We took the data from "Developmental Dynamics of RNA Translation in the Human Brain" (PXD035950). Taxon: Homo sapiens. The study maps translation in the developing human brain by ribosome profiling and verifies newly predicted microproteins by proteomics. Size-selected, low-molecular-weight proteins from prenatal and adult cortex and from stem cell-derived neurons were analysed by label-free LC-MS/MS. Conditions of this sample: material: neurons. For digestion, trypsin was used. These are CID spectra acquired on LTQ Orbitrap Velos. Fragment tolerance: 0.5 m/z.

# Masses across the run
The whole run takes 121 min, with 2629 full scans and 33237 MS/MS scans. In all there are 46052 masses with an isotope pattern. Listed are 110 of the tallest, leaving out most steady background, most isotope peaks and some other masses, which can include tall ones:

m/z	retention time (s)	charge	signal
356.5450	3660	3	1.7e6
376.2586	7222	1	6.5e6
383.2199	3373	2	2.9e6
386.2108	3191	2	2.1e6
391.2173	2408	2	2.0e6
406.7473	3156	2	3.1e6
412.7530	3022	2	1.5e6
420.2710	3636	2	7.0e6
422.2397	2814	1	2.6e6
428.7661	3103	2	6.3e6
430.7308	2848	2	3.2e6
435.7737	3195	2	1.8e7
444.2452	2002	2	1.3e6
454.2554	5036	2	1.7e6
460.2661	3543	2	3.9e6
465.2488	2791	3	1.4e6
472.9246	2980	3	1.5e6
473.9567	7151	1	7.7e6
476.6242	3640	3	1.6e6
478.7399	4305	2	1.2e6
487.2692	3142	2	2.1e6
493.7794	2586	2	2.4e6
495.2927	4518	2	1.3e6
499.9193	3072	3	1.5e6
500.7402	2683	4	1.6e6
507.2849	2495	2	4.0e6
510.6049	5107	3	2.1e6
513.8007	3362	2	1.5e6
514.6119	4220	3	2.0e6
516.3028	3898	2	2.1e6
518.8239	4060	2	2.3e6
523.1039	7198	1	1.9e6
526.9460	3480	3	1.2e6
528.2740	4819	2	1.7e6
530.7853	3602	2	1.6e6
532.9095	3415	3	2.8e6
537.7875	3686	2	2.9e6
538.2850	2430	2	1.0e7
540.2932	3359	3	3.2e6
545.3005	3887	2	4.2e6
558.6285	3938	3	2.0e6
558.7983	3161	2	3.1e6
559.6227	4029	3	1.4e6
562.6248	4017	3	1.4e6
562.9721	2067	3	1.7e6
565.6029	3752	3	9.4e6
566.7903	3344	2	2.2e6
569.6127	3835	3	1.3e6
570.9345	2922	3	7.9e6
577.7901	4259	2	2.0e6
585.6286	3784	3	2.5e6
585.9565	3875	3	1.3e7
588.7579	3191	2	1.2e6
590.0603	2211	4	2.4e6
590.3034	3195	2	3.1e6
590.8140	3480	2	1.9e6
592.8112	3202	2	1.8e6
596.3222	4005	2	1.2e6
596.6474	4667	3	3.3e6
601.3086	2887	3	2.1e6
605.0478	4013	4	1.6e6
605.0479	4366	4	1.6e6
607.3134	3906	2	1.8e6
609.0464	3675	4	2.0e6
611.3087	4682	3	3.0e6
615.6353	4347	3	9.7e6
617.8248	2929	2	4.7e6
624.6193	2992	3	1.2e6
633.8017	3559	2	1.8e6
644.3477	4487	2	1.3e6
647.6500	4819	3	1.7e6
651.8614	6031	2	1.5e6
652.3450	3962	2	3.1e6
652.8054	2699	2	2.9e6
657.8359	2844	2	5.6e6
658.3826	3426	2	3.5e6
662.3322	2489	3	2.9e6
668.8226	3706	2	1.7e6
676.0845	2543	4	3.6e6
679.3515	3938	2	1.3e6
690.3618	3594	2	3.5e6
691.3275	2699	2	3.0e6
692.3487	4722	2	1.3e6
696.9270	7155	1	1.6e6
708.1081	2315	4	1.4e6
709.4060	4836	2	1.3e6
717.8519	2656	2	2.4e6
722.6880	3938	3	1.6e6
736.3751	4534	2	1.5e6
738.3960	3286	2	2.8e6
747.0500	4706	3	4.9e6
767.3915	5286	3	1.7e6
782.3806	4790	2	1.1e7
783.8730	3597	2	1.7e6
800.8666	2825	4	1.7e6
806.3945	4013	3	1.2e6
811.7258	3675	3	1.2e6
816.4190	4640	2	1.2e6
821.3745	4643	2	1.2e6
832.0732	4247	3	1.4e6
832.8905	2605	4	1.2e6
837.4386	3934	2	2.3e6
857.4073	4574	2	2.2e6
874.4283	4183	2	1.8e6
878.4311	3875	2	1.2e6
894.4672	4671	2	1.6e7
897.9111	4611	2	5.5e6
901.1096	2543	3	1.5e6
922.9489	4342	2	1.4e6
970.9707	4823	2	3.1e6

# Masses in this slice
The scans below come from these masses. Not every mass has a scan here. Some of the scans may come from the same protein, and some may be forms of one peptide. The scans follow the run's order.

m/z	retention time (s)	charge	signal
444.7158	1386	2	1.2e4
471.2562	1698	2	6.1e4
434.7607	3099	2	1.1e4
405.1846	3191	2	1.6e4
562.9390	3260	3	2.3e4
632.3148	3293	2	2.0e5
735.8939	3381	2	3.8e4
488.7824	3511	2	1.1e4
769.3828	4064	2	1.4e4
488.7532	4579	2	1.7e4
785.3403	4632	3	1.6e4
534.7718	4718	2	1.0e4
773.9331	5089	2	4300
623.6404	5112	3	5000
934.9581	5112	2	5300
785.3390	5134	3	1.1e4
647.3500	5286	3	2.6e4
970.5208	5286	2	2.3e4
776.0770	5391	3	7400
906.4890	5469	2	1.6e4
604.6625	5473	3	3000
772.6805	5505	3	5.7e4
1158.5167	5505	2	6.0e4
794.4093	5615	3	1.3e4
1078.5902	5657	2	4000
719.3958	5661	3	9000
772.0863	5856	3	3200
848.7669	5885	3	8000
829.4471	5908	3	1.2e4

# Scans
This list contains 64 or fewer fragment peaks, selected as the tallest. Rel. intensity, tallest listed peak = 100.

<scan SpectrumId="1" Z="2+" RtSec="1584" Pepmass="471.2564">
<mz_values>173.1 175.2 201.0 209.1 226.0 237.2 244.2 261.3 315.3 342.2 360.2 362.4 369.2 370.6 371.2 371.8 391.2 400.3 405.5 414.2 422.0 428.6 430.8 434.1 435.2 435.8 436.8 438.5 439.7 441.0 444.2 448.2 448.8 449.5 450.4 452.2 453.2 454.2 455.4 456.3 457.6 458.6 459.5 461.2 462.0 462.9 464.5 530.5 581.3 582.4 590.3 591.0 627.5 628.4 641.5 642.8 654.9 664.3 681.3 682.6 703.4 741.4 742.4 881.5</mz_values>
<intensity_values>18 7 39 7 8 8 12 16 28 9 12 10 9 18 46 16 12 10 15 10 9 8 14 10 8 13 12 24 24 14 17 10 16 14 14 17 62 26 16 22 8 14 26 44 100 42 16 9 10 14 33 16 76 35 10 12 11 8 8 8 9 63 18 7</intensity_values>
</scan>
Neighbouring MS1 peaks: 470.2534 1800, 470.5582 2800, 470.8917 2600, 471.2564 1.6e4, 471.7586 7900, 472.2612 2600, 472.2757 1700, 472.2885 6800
Best candidate: AENPGLVNK [confident, 99%]
From: Glycine cleavage system H protein, mitochondrial (GCSH, P23434)
Peak annotations: {"462.0": "precursor-H2O^2+", "627.5": "y6", "741.4": "y7", "371.2": "y7^2+", "201.0": "b2", "628.4": "y6 iso1", "315.3": "b3", "456.3": "y4-NH3", "173.1": "a2", "742.4": "y7 iso1", "452.2": "b5-NH3", "261.3": "y2", "582.4": "b6", "435.8": "y8^2+", "360.2": "y3", "342.2": "y3-H2O", "530.5": "y5", "237.2": "y4^2+", "664.3": "b7-NH3", "681.3": "b7"}

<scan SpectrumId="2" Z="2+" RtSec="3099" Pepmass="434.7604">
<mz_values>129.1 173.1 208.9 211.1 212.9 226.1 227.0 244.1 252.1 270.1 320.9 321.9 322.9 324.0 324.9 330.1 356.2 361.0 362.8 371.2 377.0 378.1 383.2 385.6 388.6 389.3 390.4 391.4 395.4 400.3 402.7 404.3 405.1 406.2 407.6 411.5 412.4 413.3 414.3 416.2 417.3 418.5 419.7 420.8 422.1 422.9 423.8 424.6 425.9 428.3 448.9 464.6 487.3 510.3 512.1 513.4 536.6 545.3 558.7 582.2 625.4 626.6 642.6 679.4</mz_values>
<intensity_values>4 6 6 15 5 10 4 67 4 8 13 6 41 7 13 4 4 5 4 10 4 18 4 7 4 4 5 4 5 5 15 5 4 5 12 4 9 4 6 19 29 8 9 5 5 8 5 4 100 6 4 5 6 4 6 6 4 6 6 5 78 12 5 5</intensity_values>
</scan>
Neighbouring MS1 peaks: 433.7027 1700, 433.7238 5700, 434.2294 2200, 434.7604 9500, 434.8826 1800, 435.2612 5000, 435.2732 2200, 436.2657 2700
Best candidate: IPLVSDPK [confident, 99%]
From: Peroxiredoxin-1 (PRDX1, Q06830)
Peak annotations: {"425.9": "precursor-H2O^2+", "625.4": "b6", "244.1": "y2", "378.1": "y7^2+", "211.1": "b2", "626.6": "b6 iso1", "226.1": "y2-H2O", "545.3": "y5", "510.3": "b5", "129.1": "y1-H2O"}

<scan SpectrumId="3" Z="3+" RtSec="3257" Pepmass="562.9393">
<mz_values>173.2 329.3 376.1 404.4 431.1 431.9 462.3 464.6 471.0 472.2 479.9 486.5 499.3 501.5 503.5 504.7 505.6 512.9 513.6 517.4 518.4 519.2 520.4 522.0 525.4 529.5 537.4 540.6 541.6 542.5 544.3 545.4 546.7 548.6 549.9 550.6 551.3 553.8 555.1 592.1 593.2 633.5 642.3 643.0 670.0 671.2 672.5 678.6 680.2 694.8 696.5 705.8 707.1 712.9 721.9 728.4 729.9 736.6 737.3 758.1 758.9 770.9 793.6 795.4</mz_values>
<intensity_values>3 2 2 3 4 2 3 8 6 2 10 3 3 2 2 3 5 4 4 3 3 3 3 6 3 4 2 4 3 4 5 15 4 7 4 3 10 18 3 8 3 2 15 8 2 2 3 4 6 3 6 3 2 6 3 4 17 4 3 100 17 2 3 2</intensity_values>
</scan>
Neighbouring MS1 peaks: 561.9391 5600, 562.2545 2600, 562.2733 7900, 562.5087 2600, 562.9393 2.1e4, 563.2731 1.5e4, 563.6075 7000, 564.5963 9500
Best candidate: TAGC(pam)TSAGPHFNPLSR [confident, 98%]
From: Superoxide dismutase [Cu-Zn] (SOD1, P00441)
Peak annotations: {"758.1": "y14^2+", "642.3": "y12^2+", "551.3": "b11^2+", "592.1": "y11^2+ or b6", "173.2": "b2"}

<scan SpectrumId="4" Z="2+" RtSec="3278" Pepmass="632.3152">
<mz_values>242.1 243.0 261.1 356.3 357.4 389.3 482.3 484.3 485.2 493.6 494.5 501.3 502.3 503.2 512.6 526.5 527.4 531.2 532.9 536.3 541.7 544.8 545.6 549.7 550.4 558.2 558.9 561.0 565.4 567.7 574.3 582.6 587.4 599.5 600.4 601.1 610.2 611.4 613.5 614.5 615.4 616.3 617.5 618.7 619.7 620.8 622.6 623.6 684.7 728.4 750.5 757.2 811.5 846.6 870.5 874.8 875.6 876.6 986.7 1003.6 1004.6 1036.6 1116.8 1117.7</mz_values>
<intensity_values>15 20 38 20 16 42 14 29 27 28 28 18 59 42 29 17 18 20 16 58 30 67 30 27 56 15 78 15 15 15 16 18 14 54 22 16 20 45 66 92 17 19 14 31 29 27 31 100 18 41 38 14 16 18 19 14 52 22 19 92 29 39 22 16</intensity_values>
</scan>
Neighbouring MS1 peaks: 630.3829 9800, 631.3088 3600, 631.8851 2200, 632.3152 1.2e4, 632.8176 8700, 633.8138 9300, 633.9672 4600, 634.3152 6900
Best candidate: LNKQDEFGALE [confident, 99%]
From: Glycine cleavage system H protein, mitochondrial (GCSH, P23434)
Peak annotations: {"623.6": "precursor-H2O^2+", "1003.6": "b9", "558.9": "b10^2+", "502.3": "b9^2+", "536.3": "y5", "599.5": "b5", "875.6": "b7", "389.3": "y4", "728.4": "b6", "1036.6": "y9", "261.1": "y2", "1004.6": "b9 iso1", "484.3": "b4", "876.6": "b7 iso1", "600.4": "b5 iso1", "1116.8": "b10", "356.3": "b3", "1117.7": "b10 iso1"}

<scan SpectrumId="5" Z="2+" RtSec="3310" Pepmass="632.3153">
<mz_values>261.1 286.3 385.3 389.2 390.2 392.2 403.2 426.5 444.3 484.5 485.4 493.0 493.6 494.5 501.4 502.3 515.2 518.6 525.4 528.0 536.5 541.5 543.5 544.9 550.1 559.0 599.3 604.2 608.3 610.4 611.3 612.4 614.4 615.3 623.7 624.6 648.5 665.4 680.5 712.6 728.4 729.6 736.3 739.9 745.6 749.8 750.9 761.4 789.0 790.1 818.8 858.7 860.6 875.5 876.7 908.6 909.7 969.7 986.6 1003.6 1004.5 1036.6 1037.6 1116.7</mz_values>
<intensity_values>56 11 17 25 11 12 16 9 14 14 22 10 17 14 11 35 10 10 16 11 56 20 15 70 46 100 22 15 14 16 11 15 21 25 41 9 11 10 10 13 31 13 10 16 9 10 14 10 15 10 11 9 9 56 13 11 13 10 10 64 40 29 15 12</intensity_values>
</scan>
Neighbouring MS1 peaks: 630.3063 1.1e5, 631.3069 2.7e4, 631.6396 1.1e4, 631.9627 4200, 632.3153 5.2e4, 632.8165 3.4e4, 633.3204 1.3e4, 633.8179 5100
Same precursor as scan 4. The peaks in common include scan 4's b9, b9^2+, b10, b10^2+, y2, y4, y5 and y9.
Best candidate: LNKQDEFGALE [confident, 99%]
From: Glycine cleavage system H protein, mitochondrial (GCSH, P23434)
Peak annotations: {"559.0": "b10^2+", "1003.6": "b9", "875.5": "b7", "261.1": "y2", "536.5": "y5", "623.7": "precursor-H2O^2+", "1004.5": "b9 iso1", "502.3": "b9^2+", "728.4": "b6", "1036.6": "y9", "389.2": "y4", "599.3": "b5", "1037.6": "y9 iso1", "876.7": "b7 iso1", "729.6": "b6 iso1", "1116.7": "b10", "908.6": "y8", "986.6": "b9-NH3", "665.4": "y6"}

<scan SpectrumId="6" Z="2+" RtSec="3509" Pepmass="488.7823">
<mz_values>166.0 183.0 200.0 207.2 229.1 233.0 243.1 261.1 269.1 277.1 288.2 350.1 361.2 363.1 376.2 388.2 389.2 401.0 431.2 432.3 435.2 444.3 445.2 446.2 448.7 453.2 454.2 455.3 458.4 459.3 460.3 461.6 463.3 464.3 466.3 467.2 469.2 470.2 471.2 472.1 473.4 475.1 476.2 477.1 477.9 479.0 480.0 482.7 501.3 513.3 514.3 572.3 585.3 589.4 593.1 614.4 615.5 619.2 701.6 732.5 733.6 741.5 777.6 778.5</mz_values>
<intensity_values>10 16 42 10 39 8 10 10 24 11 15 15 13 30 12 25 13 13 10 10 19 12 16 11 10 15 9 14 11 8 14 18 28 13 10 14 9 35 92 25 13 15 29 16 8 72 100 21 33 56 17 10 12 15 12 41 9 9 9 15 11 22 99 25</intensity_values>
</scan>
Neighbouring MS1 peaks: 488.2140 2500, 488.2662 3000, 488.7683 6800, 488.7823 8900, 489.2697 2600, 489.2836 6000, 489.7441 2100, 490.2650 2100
Best candidate: AQYLINVR [confident, 99%]
From: Poly(rC)-binding protein 2 (PCBP2, Q15366)
Peak annotations: {"480.0": "precursor-H2O^2+", "777.6": "y6", "200.0": "b2", "614.4": "y5", "501.3": "y4", "363.1": "b3", "476.2": "b4", "778.5": "y6 iso1", "388.2": "y3", "183.0": "b2-NH3", "589.4": "b5", "572.3": "b5-NH3", "615.5": "y5 iso1"}

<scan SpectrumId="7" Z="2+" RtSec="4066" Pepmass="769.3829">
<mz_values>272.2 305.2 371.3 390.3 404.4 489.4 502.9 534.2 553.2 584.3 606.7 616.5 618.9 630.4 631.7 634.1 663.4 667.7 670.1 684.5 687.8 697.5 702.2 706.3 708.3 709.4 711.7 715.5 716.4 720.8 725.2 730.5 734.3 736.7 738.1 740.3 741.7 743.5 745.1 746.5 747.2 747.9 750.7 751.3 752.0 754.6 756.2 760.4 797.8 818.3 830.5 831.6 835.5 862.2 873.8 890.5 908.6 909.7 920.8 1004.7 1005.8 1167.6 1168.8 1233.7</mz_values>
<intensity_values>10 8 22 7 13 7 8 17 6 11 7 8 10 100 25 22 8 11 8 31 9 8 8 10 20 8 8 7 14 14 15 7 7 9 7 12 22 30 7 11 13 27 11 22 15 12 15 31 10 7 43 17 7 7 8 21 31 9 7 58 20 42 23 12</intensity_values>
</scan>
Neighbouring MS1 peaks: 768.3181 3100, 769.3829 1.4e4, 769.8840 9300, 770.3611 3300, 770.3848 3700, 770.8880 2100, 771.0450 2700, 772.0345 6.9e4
Best candidate: GDVVYC(pam)SLPEVGTK [confident, 99%]
From: Glycine cleavage system H protein, mitochondrial (GCSH, P23434)
Peak annotations: {"630.4": "y6", "1004.7": "y9", "830.5": "y8", "1167.6": "y10", "908.6": "b8", "760.4": "precursor-H2O^2+", "743.5": "y7", "1168.8": "y10 iso1", "634.1": "y11^2+", "371.3": "b4", "890.5": "b8-H2O", "1005.8": "y9 iso1", "708.3": "b6", "831.6": "y8 iso1", "534.2": "b5", "404.4": "y4", "1233.7": "b11", "584.3": "y10^2+", "272.2": "b3", "909.7": "b8 iso1", "305.2": "y3", "502.9": "y9^2+", "709.4": "b6 iso1"}

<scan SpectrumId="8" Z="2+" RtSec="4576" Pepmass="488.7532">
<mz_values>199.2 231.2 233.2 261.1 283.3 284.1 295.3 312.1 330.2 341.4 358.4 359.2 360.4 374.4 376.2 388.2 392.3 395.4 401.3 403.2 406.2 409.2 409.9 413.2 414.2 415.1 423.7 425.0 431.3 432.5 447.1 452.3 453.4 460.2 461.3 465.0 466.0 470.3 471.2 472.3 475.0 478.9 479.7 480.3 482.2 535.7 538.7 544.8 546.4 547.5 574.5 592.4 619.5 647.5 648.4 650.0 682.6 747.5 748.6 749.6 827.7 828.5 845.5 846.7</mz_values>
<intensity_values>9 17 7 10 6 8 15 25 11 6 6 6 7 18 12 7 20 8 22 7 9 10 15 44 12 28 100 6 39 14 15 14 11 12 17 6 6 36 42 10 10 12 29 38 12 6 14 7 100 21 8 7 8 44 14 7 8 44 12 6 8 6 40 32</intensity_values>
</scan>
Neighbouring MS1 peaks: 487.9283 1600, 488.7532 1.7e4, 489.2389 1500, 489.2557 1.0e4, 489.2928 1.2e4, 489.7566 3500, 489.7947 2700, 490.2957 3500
Best candidate: ESLTGPPYL [confident, 98%]
From: N-alpha-acetyltransferase 38, NatC auxiliary subunit (NAA38, Q9BRA0)
Peak annotations: {"546.4": "y5", "647.5": "y6", "845.5": "b8", "431.3": "b4", "470.3": "b5-H2O", "547.5": "y5 iso1", "392.3": "y3", "374.4": "y3-H2O", "295.3": "y2", "432.5": "b4 iso1", "648.4": "y6 iso1", "330.2": "b3", "199.2": "b2-H2O", "682.6": "b7", "403.2": "a4"}

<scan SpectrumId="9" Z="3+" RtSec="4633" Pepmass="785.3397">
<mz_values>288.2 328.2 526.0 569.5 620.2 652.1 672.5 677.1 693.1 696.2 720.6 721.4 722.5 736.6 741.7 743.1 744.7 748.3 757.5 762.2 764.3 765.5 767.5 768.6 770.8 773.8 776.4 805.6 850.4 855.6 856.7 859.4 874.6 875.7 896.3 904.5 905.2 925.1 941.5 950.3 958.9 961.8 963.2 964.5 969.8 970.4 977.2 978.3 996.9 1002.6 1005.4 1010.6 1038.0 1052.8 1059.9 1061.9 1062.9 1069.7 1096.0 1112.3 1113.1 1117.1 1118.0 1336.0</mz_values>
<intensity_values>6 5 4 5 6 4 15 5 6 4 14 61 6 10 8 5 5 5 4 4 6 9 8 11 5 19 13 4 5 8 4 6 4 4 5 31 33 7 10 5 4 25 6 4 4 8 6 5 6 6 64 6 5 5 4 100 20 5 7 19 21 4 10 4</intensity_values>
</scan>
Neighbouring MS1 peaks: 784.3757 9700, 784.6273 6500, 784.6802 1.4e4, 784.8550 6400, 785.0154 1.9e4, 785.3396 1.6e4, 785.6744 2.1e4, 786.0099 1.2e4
Best candidate: MTLSNPSELDELM(ox)SEEAYEK plus a sodium ion in place of a proton (+21.982 Da), site not determined [possible, 40%]
From: Glycine cleavage system H protein, mitochondrial (GCSH, P23434), if the peptide is right
Peak annotations: {"1061.9": "y18^2+", "1005.4": "y17^2+", "904.5": "y15^2+", "961.8": "y16^2+", "1112.3": "y19^2+", "768.6": "y6", "736.6": "y12^2+", "1002.6": "y8", "328.2": "b3-H2O"}

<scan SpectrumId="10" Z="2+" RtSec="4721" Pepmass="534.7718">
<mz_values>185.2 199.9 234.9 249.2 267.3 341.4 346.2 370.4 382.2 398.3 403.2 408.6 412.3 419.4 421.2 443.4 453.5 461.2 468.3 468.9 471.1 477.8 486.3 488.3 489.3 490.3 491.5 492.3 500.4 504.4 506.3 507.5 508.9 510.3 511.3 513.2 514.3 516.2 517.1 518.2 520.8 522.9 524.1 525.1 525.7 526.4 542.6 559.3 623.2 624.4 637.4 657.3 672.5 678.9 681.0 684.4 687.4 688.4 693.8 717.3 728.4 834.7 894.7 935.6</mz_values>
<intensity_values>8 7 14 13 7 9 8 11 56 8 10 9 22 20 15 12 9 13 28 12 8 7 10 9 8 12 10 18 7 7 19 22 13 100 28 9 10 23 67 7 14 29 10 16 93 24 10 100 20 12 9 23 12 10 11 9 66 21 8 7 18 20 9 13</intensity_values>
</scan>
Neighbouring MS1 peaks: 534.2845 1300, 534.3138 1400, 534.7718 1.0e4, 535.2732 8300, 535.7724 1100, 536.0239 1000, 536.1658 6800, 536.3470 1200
Best candidate: LVQAFQFTD [confident, 99%]
From: Peroxiredoxin-1 (PRDX1, Q06830)
Peak annotations: {"510.3": "y4", "559.3": "b5", "525.7": "precursor-H2O^2+", "687.4": "b6", "382.2": "y3", "511.3": "y4 iso1", "657.3": "y5", "412.3": "b4", "688.4": "b6 iso1", "492.3": "y4-H2O", "728.4": "y6", "935.6": "b8", "341.4": "b3", "185.2": "a2"}

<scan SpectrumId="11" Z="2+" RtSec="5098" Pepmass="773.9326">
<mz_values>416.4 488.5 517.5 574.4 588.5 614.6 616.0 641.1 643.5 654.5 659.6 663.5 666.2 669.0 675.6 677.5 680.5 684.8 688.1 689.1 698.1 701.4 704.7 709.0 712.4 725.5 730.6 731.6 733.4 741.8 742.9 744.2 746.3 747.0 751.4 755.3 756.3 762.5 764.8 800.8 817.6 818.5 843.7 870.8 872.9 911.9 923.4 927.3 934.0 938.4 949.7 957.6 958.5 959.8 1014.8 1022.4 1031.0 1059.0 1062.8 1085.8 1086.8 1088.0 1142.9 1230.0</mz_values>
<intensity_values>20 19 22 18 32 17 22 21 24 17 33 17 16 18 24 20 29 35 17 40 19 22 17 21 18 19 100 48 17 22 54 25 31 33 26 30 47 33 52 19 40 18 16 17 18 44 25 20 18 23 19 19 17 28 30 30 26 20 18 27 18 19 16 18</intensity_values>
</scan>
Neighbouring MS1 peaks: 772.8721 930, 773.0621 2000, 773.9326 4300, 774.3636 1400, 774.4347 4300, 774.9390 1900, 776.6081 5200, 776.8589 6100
Best candidate: AVFSGAGNIAAATGLVK [confident, 99%]
From: Beta-synuclein (SNCB, Q16143)
Peak annotations: {"730.6": "y8", "764.8": "precursor-H2O^2+", "731.6": "y8 iso1", "689.1": "y15^2+", "817.6": "b9", "659.6": "y7", "588.5": "y6", "1014.8": "y11", "959.8": "b11", "1085.8": "y12", "517.5": "y5", "416.4": "y4", "957.6": "y10", "1086.8": "y12 iso1", "1230.0": "y14", "818.5": "b9 iso1", "843.7": "y9", "1142.9": "y13"}

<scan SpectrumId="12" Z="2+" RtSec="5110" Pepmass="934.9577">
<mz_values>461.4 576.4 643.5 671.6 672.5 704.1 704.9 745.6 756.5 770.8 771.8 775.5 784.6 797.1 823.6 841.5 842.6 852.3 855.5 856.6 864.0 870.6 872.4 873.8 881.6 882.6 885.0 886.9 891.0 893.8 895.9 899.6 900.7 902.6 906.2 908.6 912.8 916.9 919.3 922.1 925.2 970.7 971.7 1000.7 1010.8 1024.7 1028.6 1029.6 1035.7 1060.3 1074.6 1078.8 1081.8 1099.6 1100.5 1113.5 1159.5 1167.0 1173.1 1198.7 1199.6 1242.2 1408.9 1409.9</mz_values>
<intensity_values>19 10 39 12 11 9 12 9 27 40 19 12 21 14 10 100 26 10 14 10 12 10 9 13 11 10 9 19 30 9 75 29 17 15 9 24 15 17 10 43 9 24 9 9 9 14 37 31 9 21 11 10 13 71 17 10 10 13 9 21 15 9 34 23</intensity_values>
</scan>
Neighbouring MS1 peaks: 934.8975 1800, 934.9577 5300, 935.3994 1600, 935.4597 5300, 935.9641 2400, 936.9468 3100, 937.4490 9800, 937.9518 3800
Best candidate: LW(diox)EPLVEEPPADQWK [probable, 85%]
From: NADH dehydrogenase [ubiquinone] 1 alpha subcomplex subunit 5 (NDUFA5, Q16718)
Peak annotations: {"841.5": "y7", "1099.6": "y9", "770.8": "b6", "643.5": "a5", "1028.6": "b8", "1408.9": "y12", "1029.6": "b8 iso1", "899.6": "b7", "842.6": "y7 iso1", "970.7": "y8", "1409.9": "y12 iso1", "1198.7": "y10", "771.8": "b6 iso1", "461.4": "y3 or b3", "1100.5": "y9 iso1", "900.7": "b7 iso1", "1199.6": "y10 iso1", "671.6": "b5", "881.6": "b7-H2O", "823.6": "y7-H2O", "576.4": "y4", "971.7": "y8 iso1"}

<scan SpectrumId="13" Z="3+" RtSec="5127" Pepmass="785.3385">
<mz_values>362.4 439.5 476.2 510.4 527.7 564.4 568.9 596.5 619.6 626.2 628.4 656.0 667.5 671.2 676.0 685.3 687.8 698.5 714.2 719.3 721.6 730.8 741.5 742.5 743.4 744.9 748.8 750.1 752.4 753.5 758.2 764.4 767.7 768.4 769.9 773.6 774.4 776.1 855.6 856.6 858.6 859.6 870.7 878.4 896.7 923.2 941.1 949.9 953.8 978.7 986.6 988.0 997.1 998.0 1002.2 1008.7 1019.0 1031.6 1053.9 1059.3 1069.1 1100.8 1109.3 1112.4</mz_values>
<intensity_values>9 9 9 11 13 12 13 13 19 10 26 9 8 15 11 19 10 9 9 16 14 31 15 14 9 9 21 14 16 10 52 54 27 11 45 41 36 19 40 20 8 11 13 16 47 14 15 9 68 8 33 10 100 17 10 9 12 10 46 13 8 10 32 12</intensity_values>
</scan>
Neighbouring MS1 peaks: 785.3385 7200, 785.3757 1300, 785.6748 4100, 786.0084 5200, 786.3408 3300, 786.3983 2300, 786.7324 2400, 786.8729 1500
Best candidate: M(ox)TLSNPSELDELMSEEAYEK plus a sodium ion in place of a proton (+21.982 Da), site not determined [possible, 40%]
From: Glycine cleavage system H protein, mitochondrial (GCSH, P23434), if the peptide is right
Peak annotations: {"997.1": "y17^2+", "953.8": "y16^2+", "896.7": "y15^2+", "1053.9": "y18^2+", "855.6": "y7", "986.6": "y8", "628.4": "b11^2+", "856.6": "y7 iso1", "923.2": "b16^2+", "510.4": "y4", "768.4": "y6", "858.6": "b15^2+"}

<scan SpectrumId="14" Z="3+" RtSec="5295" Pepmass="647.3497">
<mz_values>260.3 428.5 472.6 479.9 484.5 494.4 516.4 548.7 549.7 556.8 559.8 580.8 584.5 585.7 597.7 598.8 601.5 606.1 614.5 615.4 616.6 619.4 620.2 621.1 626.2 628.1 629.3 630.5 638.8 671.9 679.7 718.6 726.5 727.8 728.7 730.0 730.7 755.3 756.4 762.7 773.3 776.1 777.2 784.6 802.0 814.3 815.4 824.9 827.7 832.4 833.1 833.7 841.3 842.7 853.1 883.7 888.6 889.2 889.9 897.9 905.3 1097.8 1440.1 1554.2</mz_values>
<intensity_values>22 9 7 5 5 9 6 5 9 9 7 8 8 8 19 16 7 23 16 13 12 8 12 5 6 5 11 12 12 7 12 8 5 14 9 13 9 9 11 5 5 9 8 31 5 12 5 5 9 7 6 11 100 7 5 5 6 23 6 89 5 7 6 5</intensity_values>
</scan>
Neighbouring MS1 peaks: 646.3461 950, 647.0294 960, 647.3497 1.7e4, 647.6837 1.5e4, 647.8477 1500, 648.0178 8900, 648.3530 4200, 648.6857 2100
Best candidate: KLEDQLQGGQLEEVILQ [confident, 99%]
From: NADH dehydrogenase [ubiquinone] 1 alpha subcomplex subunit 5 (NDUFA5, Q16718)
Peak annotations: {"841.3": "b15^2+", "897.9": "b16^2+", "784.6": "b14^2+", "606.1": "b11^2+", "260.3": "y2", "614.5": "b5", "727.8": "b6", "549.7": "b10^2+", "730.7": "y6", "428.5": "b7^2+", "584.5": "y5-NH3", "1097.8": "b10", "472.6": "y4", "601.5": "y5", "888.6": "b16-H2O^2+"}

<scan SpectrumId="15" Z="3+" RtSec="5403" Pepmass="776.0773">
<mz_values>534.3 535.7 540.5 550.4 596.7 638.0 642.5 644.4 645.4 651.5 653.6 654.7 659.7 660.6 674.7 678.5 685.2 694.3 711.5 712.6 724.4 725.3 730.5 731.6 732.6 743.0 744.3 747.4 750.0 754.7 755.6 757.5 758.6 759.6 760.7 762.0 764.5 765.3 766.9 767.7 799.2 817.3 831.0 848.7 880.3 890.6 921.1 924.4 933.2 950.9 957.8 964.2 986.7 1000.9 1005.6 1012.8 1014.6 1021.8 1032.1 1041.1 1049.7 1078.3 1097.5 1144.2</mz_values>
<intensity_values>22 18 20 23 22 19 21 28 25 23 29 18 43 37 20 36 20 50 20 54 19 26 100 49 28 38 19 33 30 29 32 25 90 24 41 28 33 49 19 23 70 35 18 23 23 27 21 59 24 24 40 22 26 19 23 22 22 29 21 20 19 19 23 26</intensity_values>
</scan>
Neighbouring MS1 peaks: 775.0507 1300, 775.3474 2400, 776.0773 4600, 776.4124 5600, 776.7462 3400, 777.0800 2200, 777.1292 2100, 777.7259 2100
Relative to scan 11, this peptide measures about 779.36 Da heavier. The peaks in common include that scan's y7, y8, y10 and y11.
Best candidate: EQASHLGGAVFSGAGNIAAATGLVK [probable, 90%]
From: Beta-synuclein (SNCB, Q16143)
Peak annotations: {"730.5": "y8", "799.2": "b17^2+", "731.6": "y8 iso1", "659.7": "y7", "957.8": "y10", "1014.6": "y11", "642.5": "y7-NH3"}

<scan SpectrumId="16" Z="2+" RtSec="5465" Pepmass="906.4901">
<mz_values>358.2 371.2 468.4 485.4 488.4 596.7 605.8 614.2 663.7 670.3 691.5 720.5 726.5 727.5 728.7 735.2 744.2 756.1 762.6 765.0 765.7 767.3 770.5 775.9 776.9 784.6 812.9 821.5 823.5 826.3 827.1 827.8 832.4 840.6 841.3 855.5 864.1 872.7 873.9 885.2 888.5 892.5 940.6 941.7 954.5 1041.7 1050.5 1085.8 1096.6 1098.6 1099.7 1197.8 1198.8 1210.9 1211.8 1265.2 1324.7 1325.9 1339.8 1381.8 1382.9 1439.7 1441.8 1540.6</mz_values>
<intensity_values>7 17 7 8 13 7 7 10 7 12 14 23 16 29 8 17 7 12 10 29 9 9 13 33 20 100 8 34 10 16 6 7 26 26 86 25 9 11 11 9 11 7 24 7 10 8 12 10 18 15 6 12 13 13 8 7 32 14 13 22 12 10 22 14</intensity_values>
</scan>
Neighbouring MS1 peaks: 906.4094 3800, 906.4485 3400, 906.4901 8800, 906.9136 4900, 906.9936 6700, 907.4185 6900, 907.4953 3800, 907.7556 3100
Against scan 14, this peptide measures about 128.06 Da lighter. Shared peaks include scan 14's b5, b6, b11^2+, b14^2+ and b15^2+. Shifted by that mass, divided by the ion's charge: scan 14's b10^2+ to 485.4 (b9^2+ here).
Best candidate: KLEDQLQGGQLEEVIL [confident, 99%]
From: NADH dehydrogenase [ubiquinone] 1 alpha subcomplex subunit 5 (NDUFA5, Q16718)
Peak annotations: {"784.6": "b14^2+", "841.3": "b15^2+", "727.5": "b6", "855.5": "b7", "940.6": "y9-NH3", "1441.8": "y13", "371.2": "b3", "1339.8": "b12", "1198.8": "y11", "1085.8": "y10", "614.2": "b5", "728.7": "b6 iso1", "485.4": "b9^2+", "468.4": "b4-H2O", "605.8": "b11^2+", "941.7": "y9-NH3 iso1"}

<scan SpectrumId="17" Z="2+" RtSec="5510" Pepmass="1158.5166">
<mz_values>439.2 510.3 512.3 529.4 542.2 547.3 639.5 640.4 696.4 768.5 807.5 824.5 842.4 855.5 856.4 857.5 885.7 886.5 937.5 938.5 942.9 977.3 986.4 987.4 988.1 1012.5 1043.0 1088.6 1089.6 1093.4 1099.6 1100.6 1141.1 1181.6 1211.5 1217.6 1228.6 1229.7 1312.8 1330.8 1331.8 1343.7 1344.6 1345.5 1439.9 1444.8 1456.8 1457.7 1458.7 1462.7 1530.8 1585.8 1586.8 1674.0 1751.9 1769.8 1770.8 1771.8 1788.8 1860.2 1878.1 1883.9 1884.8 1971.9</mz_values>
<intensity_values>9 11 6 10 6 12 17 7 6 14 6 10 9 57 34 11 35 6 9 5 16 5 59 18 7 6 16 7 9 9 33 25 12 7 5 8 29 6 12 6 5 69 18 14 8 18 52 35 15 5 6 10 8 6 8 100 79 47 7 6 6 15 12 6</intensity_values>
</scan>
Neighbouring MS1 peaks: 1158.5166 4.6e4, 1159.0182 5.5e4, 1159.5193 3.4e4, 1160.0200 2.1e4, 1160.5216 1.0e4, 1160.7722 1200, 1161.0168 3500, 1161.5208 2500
Best candidate: MTLSNPSELDELMSEEAYEK [confident, 99%]
From: Glycine cleavage system H protein, mitochondrial (GCSH, P23434)
Peak annotations: {"1769.8": "y15", "1770.8": "y15 iso1", "1343.7": "y11", "986.4": "y8", "855.5": "y7", "1456.8": "y12", "1457.7": "y12 iso1", "885.7": "y15^2+", "856.4": "y7 iso1", "1099.6": "y9", "1228.6": "y10", "1100.6": "y9 iso1", "1344.6": "y11 iso1", "987.4": "y8 iso1", "1444.8": "b13-NH3", "639.5": "y5", "942.9": "y16^2+", "1883.9": "y16", "768.5": "y6", "1884.8": "y16 iso1", "547.3": "b5", "1312.8": "b12-H2O", "510.3": "y4", "1585.8": "y13", "529.4": "b5-H2O", "1093.4": "y19^2+", "439.2": "y3", "842.4": "b8-H2O", "1586.8": "y13 iso1", "1217.6": "b11", "1751.9": "y15-H2O", "1088.6": "b10", "640.4": "y5 iso1", "1788.8": "b16-H2O", "1229.7": "y10 iso1", "1530.8": "b14-H2O", "1330.8": "b12", "1878.1": "b17", "1211.5": "y10-NH3", "1331.8": "b12 iso1"}

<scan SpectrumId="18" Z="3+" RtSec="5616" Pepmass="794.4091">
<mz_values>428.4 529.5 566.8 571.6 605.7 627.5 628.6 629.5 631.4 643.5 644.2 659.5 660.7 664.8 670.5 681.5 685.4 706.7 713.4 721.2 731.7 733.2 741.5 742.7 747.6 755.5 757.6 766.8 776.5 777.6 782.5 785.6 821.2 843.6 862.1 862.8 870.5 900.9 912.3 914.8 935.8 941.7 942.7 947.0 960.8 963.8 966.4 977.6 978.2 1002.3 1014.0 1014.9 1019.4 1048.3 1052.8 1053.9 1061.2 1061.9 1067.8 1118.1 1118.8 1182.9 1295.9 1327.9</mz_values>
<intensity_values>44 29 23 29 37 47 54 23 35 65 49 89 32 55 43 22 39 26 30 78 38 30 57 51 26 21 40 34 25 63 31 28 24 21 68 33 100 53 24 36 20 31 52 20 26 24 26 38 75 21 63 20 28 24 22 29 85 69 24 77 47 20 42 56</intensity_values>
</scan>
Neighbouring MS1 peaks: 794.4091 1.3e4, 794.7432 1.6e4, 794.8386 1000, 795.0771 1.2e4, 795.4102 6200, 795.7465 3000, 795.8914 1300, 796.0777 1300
Best candidate: SPLSGEVTEINEALAENPGLVNK [probable, 90%]
From: Glycine cleavage system H protein, mitochondrial (GCSH, P23434)
Peak annotations: {"870.5": "y8", "1061.2": "b21^2+", "721.2": "b14^2+", "1118.1": "b22^2+", "741.5": "y7", "1327.9": "b13", "664.8": "b13^2+", "627.5": "y6", "670.5": "b7", "941.7": "y9", "571.6": "b6", "747.6": "b15-H2O^2+", "821.2": "b16^2+"}

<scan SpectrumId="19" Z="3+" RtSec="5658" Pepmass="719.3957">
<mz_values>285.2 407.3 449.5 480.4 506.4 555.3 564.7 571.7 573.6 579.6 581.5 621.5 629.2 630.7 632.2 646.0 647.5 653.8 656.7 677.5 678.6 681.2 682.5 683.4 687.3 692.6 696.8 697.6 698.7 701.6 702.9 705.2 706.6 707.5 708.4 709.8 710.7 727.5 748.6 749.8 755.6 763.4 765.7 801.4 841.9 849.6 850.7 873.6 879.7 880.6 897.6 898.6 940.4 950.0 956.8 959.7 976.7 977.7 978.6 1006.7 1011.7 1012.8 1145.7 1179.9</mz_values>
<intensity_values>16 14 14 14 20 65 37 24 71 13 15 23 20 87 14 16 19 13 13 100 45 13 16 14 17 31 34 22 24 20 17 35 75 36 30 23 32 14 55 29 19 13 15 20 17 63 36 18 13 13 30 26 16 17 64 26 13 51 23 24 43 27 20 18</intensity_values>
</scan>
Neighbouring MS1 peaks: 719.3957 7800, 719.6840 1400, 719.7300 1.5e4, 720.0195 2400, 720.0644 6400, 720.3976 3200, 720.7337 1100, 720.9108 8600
Best candidate: IITNDGIGINPAQTAGNVFLK [confident, 99%]
From: Ubiquitin-fold modifier 1 (UFM1, P61960)
Peak annotations: {"677.5": "y6", "630.7": "y12^2+", "573.6": "y11^2+", "555.3": "b11^2+", "849.6": "y8", "748.6": "y7", "977.7": "y9", "678.6": "y6 iso1", "1011.7": "b10", "850.7": "y8 iso1", "705.2": "b14^2+", "897.6": "b9", "749.8": "y7 iso1", "1012.8": "b10 iso1", "978.6": "y9 iso1", "506.4": "y4 or b10^2+", "1145.7": "y11", "1179.9": "b12", "687.3": "y13^2+", "940.4": "b19-H2O^2+", "581.5": "b12-H2O^2+", "407.3": "y3", "727.5": "b7", "880.6": "b9-NH3", "879.7": "b9-H2O"}

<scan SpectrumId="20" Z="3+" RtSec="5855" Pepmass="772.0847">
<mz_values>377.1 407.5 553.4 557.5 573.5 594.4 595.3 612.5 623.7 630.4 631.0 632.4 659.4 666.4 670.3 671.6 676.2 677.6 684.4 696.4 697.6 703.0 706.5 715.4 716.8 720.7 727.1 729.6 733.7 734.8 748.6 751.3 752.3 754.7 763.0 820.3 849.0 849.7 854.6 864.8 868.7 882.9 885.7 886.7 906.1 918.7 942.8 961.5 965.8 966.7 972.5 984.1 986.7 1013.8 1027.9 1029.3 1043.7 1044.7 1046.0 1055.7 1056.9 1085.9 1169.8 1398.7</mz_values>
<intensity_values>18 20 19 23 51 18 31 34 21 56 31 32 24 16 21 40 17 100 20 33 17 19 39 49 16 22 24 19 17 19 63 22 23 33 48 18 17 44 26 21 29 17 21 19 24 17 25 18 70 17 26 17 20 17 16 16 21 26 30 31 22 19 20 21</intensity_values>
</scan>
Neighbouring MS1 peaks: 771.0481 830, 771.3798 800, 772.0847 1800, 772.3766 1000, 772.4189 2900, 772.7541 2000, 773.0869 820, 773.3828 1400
Against scan 19, the neutral mass is about 158.07 Da heavier. Recurring here: that scan's y3, y6, y7, y8, y11^2+ and y12^2+. Shifted by that mass: scan 19's b7 to 885.7 (b9 here), b9 to 1055.7 (b11 here), b10 to 1169.8 (b12 here).
Best candidate: SAIITNDGIGINPAQTAGNVFLK [probable, 90%]
From: Ubiquitin-fold modifier 1 (UFM1, P61960)
Peak annotations: {"677.6": "y6", "965.8": "y19^2+", "748.6": "y7", "630.4": "y12^2+", "573.5": "y11^2+", "715.4": "b7 or y14^2+", "849.7": "y8", "1055.7": "b11", "868.7": "b9-NH3", "942.8": "b10", "885.7": "b9", "1169.8": "b12", "407.5": "y3", "733.7": "b15^2+"}

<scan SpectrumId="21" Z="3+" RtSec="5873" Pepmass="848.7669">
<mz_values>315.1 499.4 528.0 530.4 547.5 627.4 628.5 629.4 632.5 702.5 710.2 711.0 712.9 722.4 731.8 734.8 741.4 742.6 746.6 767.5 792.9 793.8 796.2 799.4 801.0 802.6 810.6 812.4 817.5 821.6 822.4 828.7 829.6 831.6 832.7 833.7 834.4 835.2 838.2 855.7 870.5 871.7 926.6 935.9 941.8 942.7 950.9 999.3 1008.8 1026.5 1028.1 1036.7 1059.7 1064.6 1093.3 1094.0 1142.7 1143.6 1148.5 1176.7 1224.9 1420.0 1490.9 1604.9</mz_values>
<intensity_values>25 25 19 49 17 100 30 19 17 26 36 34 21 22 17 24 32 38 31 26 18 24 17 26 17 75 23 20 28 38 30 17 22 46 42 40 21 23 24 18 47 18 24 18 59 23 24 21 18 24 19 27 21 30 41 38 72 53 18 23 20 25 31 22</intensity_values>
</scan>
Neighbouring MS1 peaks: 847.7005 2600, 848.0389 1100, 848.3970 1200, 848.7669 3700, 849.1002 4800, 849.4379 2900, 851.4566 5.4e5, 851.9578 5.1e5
Relative to scan 18, this peptide measures about 163.07 Da heavier. The peaks in common include that scan's y6, y7 and y8. Moved by the same mass, divided by the ion's charge: that scan's b13 to 1490.9 (b14 here), b14^2+ to 802.6 (b15^2+ here), b21^2+ to 1142.7 (b22^2+ here).
Best candidate: YSPLSGEVTEINEALAENPGLVNK [probable, 90%]
From: Glycine cleavage system H protein, mitochondrial (GCSH, P23434)
Peak annotations: {"627.4": "y6", "802.6": "b15^2+", "1142.7": "b22^2+", "530.4": "y5", "870.5": "y8", "1093.3": "b21^2+", "710.2": "b13^2+", "741.4": "y7", "1490.9": "b14", "628.5": "y6 iso1", "1036.7": "b20^2+ or y10-H2O", "838.2": "b16^2+", "1176.7": "b11", "999.3": "y19^2+ or b19-H2O^2+", "528.0": "y10^2+", "871.7": "y8 iso1"}

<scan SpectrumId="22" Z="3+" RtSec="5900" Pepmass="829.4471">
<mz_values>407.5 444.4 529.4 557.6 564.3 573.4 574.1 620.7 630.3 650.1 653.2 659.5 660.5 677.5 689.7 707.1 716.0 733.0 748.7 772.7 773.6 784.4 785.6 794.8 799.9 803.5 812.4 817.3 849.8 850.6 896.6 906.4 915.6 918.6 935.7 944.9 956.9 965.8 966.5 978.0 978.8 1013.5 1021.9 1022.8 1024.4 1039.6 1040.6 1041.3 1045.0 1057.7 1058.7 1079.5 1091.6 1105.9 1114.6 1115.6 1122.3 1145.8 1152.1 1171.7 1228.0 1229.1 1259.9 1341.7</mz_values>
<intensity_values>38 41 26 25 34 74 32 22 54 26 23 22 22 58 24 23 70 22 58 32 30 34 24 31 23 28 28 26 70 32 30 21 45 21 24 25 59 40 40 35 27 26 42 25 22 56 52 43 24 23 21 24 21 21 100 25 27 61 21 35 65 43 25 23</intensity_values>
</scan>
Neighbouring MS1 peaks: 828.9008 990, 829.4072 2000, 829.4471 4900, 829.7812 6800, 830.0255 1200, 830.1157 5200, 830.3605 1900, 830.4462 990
Compared with scan 20, the neutral mass is about 172.09 Da heavier. Recurring here: scan 20's y3, y6, y7, y8 and y19^2+. Shifted by that mass: scan 20's b9 to 1057.7 (b11 here), b11 to 1228.0 (b13 here), b12 to 1341.7 (b14 here).
Best candidate: ATSAIITNDGIGINPAQTAGNVFLK [confident, 99%]
From: Ubiquitin-fold modifier 1 (UFM1, P61960)
Peak annotations: {"849.8": "y8", "1228.0": "b13", "1145.8": "y11", "748.7": "y7", "677.5": "y6", "1229.1": "b13 iso1", "444.4": "b5", "965.8": "y19^2+", "407.5": "y3", "978.0": "y9", "850.6": "y8 iso1", "978.8": "y9 iso1", "557.6": "b6", "1259.9": "y12", "1057.7": "b11", "1341.7": "b14", "660.5": "y6-NH3", "620.7": "y5"}

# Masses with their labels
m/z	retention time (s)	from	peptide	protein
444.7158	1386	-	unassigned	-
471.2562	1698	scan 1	AENPGLVNK	GCSH
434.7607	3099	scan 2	IPLVSDPK	PRDX1
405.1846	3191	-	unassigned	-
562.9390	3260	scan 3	TAGC(pam)TSAGPHFNPLSR	SOD1
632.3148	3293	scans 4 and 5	LNKQDEFGALE	GCSH
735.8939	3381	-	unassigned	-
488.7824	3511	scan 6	AQYLINVR	PCBP2
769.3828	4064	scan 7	GDVVYC(pam)SLPEVGTK	GCSH
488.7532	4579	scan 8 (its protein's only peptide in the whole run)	ESLTGPPYL	NAA38 (rests on one peptide)
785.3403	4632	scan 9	MTLSNPSELDELM(ox)SEEAYEK, carrying a sodium ion in place of a proton (+21.982 Da) at an undetermined site (only a guess)	GCSH, if the peptide is right
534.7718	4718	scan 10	LVQAFQFTD	PRDX1
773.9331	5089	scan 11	AVFSGAGNIAAATGLVK	SNCB
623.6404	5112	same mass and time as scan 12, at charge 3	LW(diox)EPLVEEPPADQWK	NDUFA5
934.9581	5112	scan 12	LW(diox)EPLVEEPPADQWK	NDUFA5
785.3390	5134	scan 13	M(ox)TLSNPSELDELMSEEAYEK with a sodium ion in place of a proton (+21.982 Da); the site is not settled (only a guess)	GCSH, if the peptide is right
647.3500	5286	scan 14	KLEDQLQGGQLEEVILQ	NDUFA5
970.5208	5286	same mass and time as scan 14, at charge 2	KLEDQLQGGQLEEVILQ	NDUFA5
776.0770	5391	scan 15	EQASHLGGAVFSGAGNIAAATGLVK	SNCB
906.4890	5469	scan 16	KLEDQLQGGQLEEVIL	NDUFA5
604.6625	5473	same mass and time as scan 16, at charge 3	KLEDQLQGGQLEEVIL	NDUFA5
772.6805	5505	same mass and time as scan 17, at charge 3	MTLSNPSELDELMSEEAYEK	GCSH
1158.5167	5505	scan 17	MTLSNPSELDELMSEEAYEK	GCSH
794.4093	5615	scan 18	SPLSGEVTEINEALAENPGLVNK	GCSH
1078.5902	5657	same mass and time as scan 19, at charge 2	IITNDGIGINPAQTAGNVFLK	UFM1
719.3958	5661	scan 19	IITNDGIGINPAQTAGNVFLK	UFM1
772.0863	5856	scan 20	SAIITNDGIGINPAQTAGNVFLK	UFM1
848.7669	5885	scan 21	YSPLSGEVTEINEALAENPGLVNK	GCSH
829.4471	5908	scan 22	ATSAIITNDGIGINPAQTAGNVFLK	UFM1

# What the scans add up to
- Scans 1, 4, 5, 7, 17, 18 and 21: 6 peptides of Glycine cleavage system H protein, mitochondrial (GCSH, P23434). These scans cover residues 80-104, 113-136 and 147-166 of its 173 residues. Scans 9 and 13 may belong here too.
- Scans 2 and 10: 2 peptides of Peroxiredoxin-1 (PRDX1, Q06830). These scans cover residues 102-109 and 159-167 of its 199 residues.
- Scans 11 and 15: 2 peptides of Beta-synuclein (SNCB, Q16143). These scans cover residues 61-85 of its 134 residues.
- Scans 12, 14 and 16: 3 peptides of NADH dehydrogenase [ubiquinone] 1 alpha subcomplex subunit 5 (NDUFA5, Q16718). These scans cover residues 67-83 and 99-113 of its 116 residues.
- Scans 19, 20 and 22: 3 peptides of Ubiquitin-fold modifier 1 (UFM1, P61960). These scans cover residues 45-69 of its 85 residues.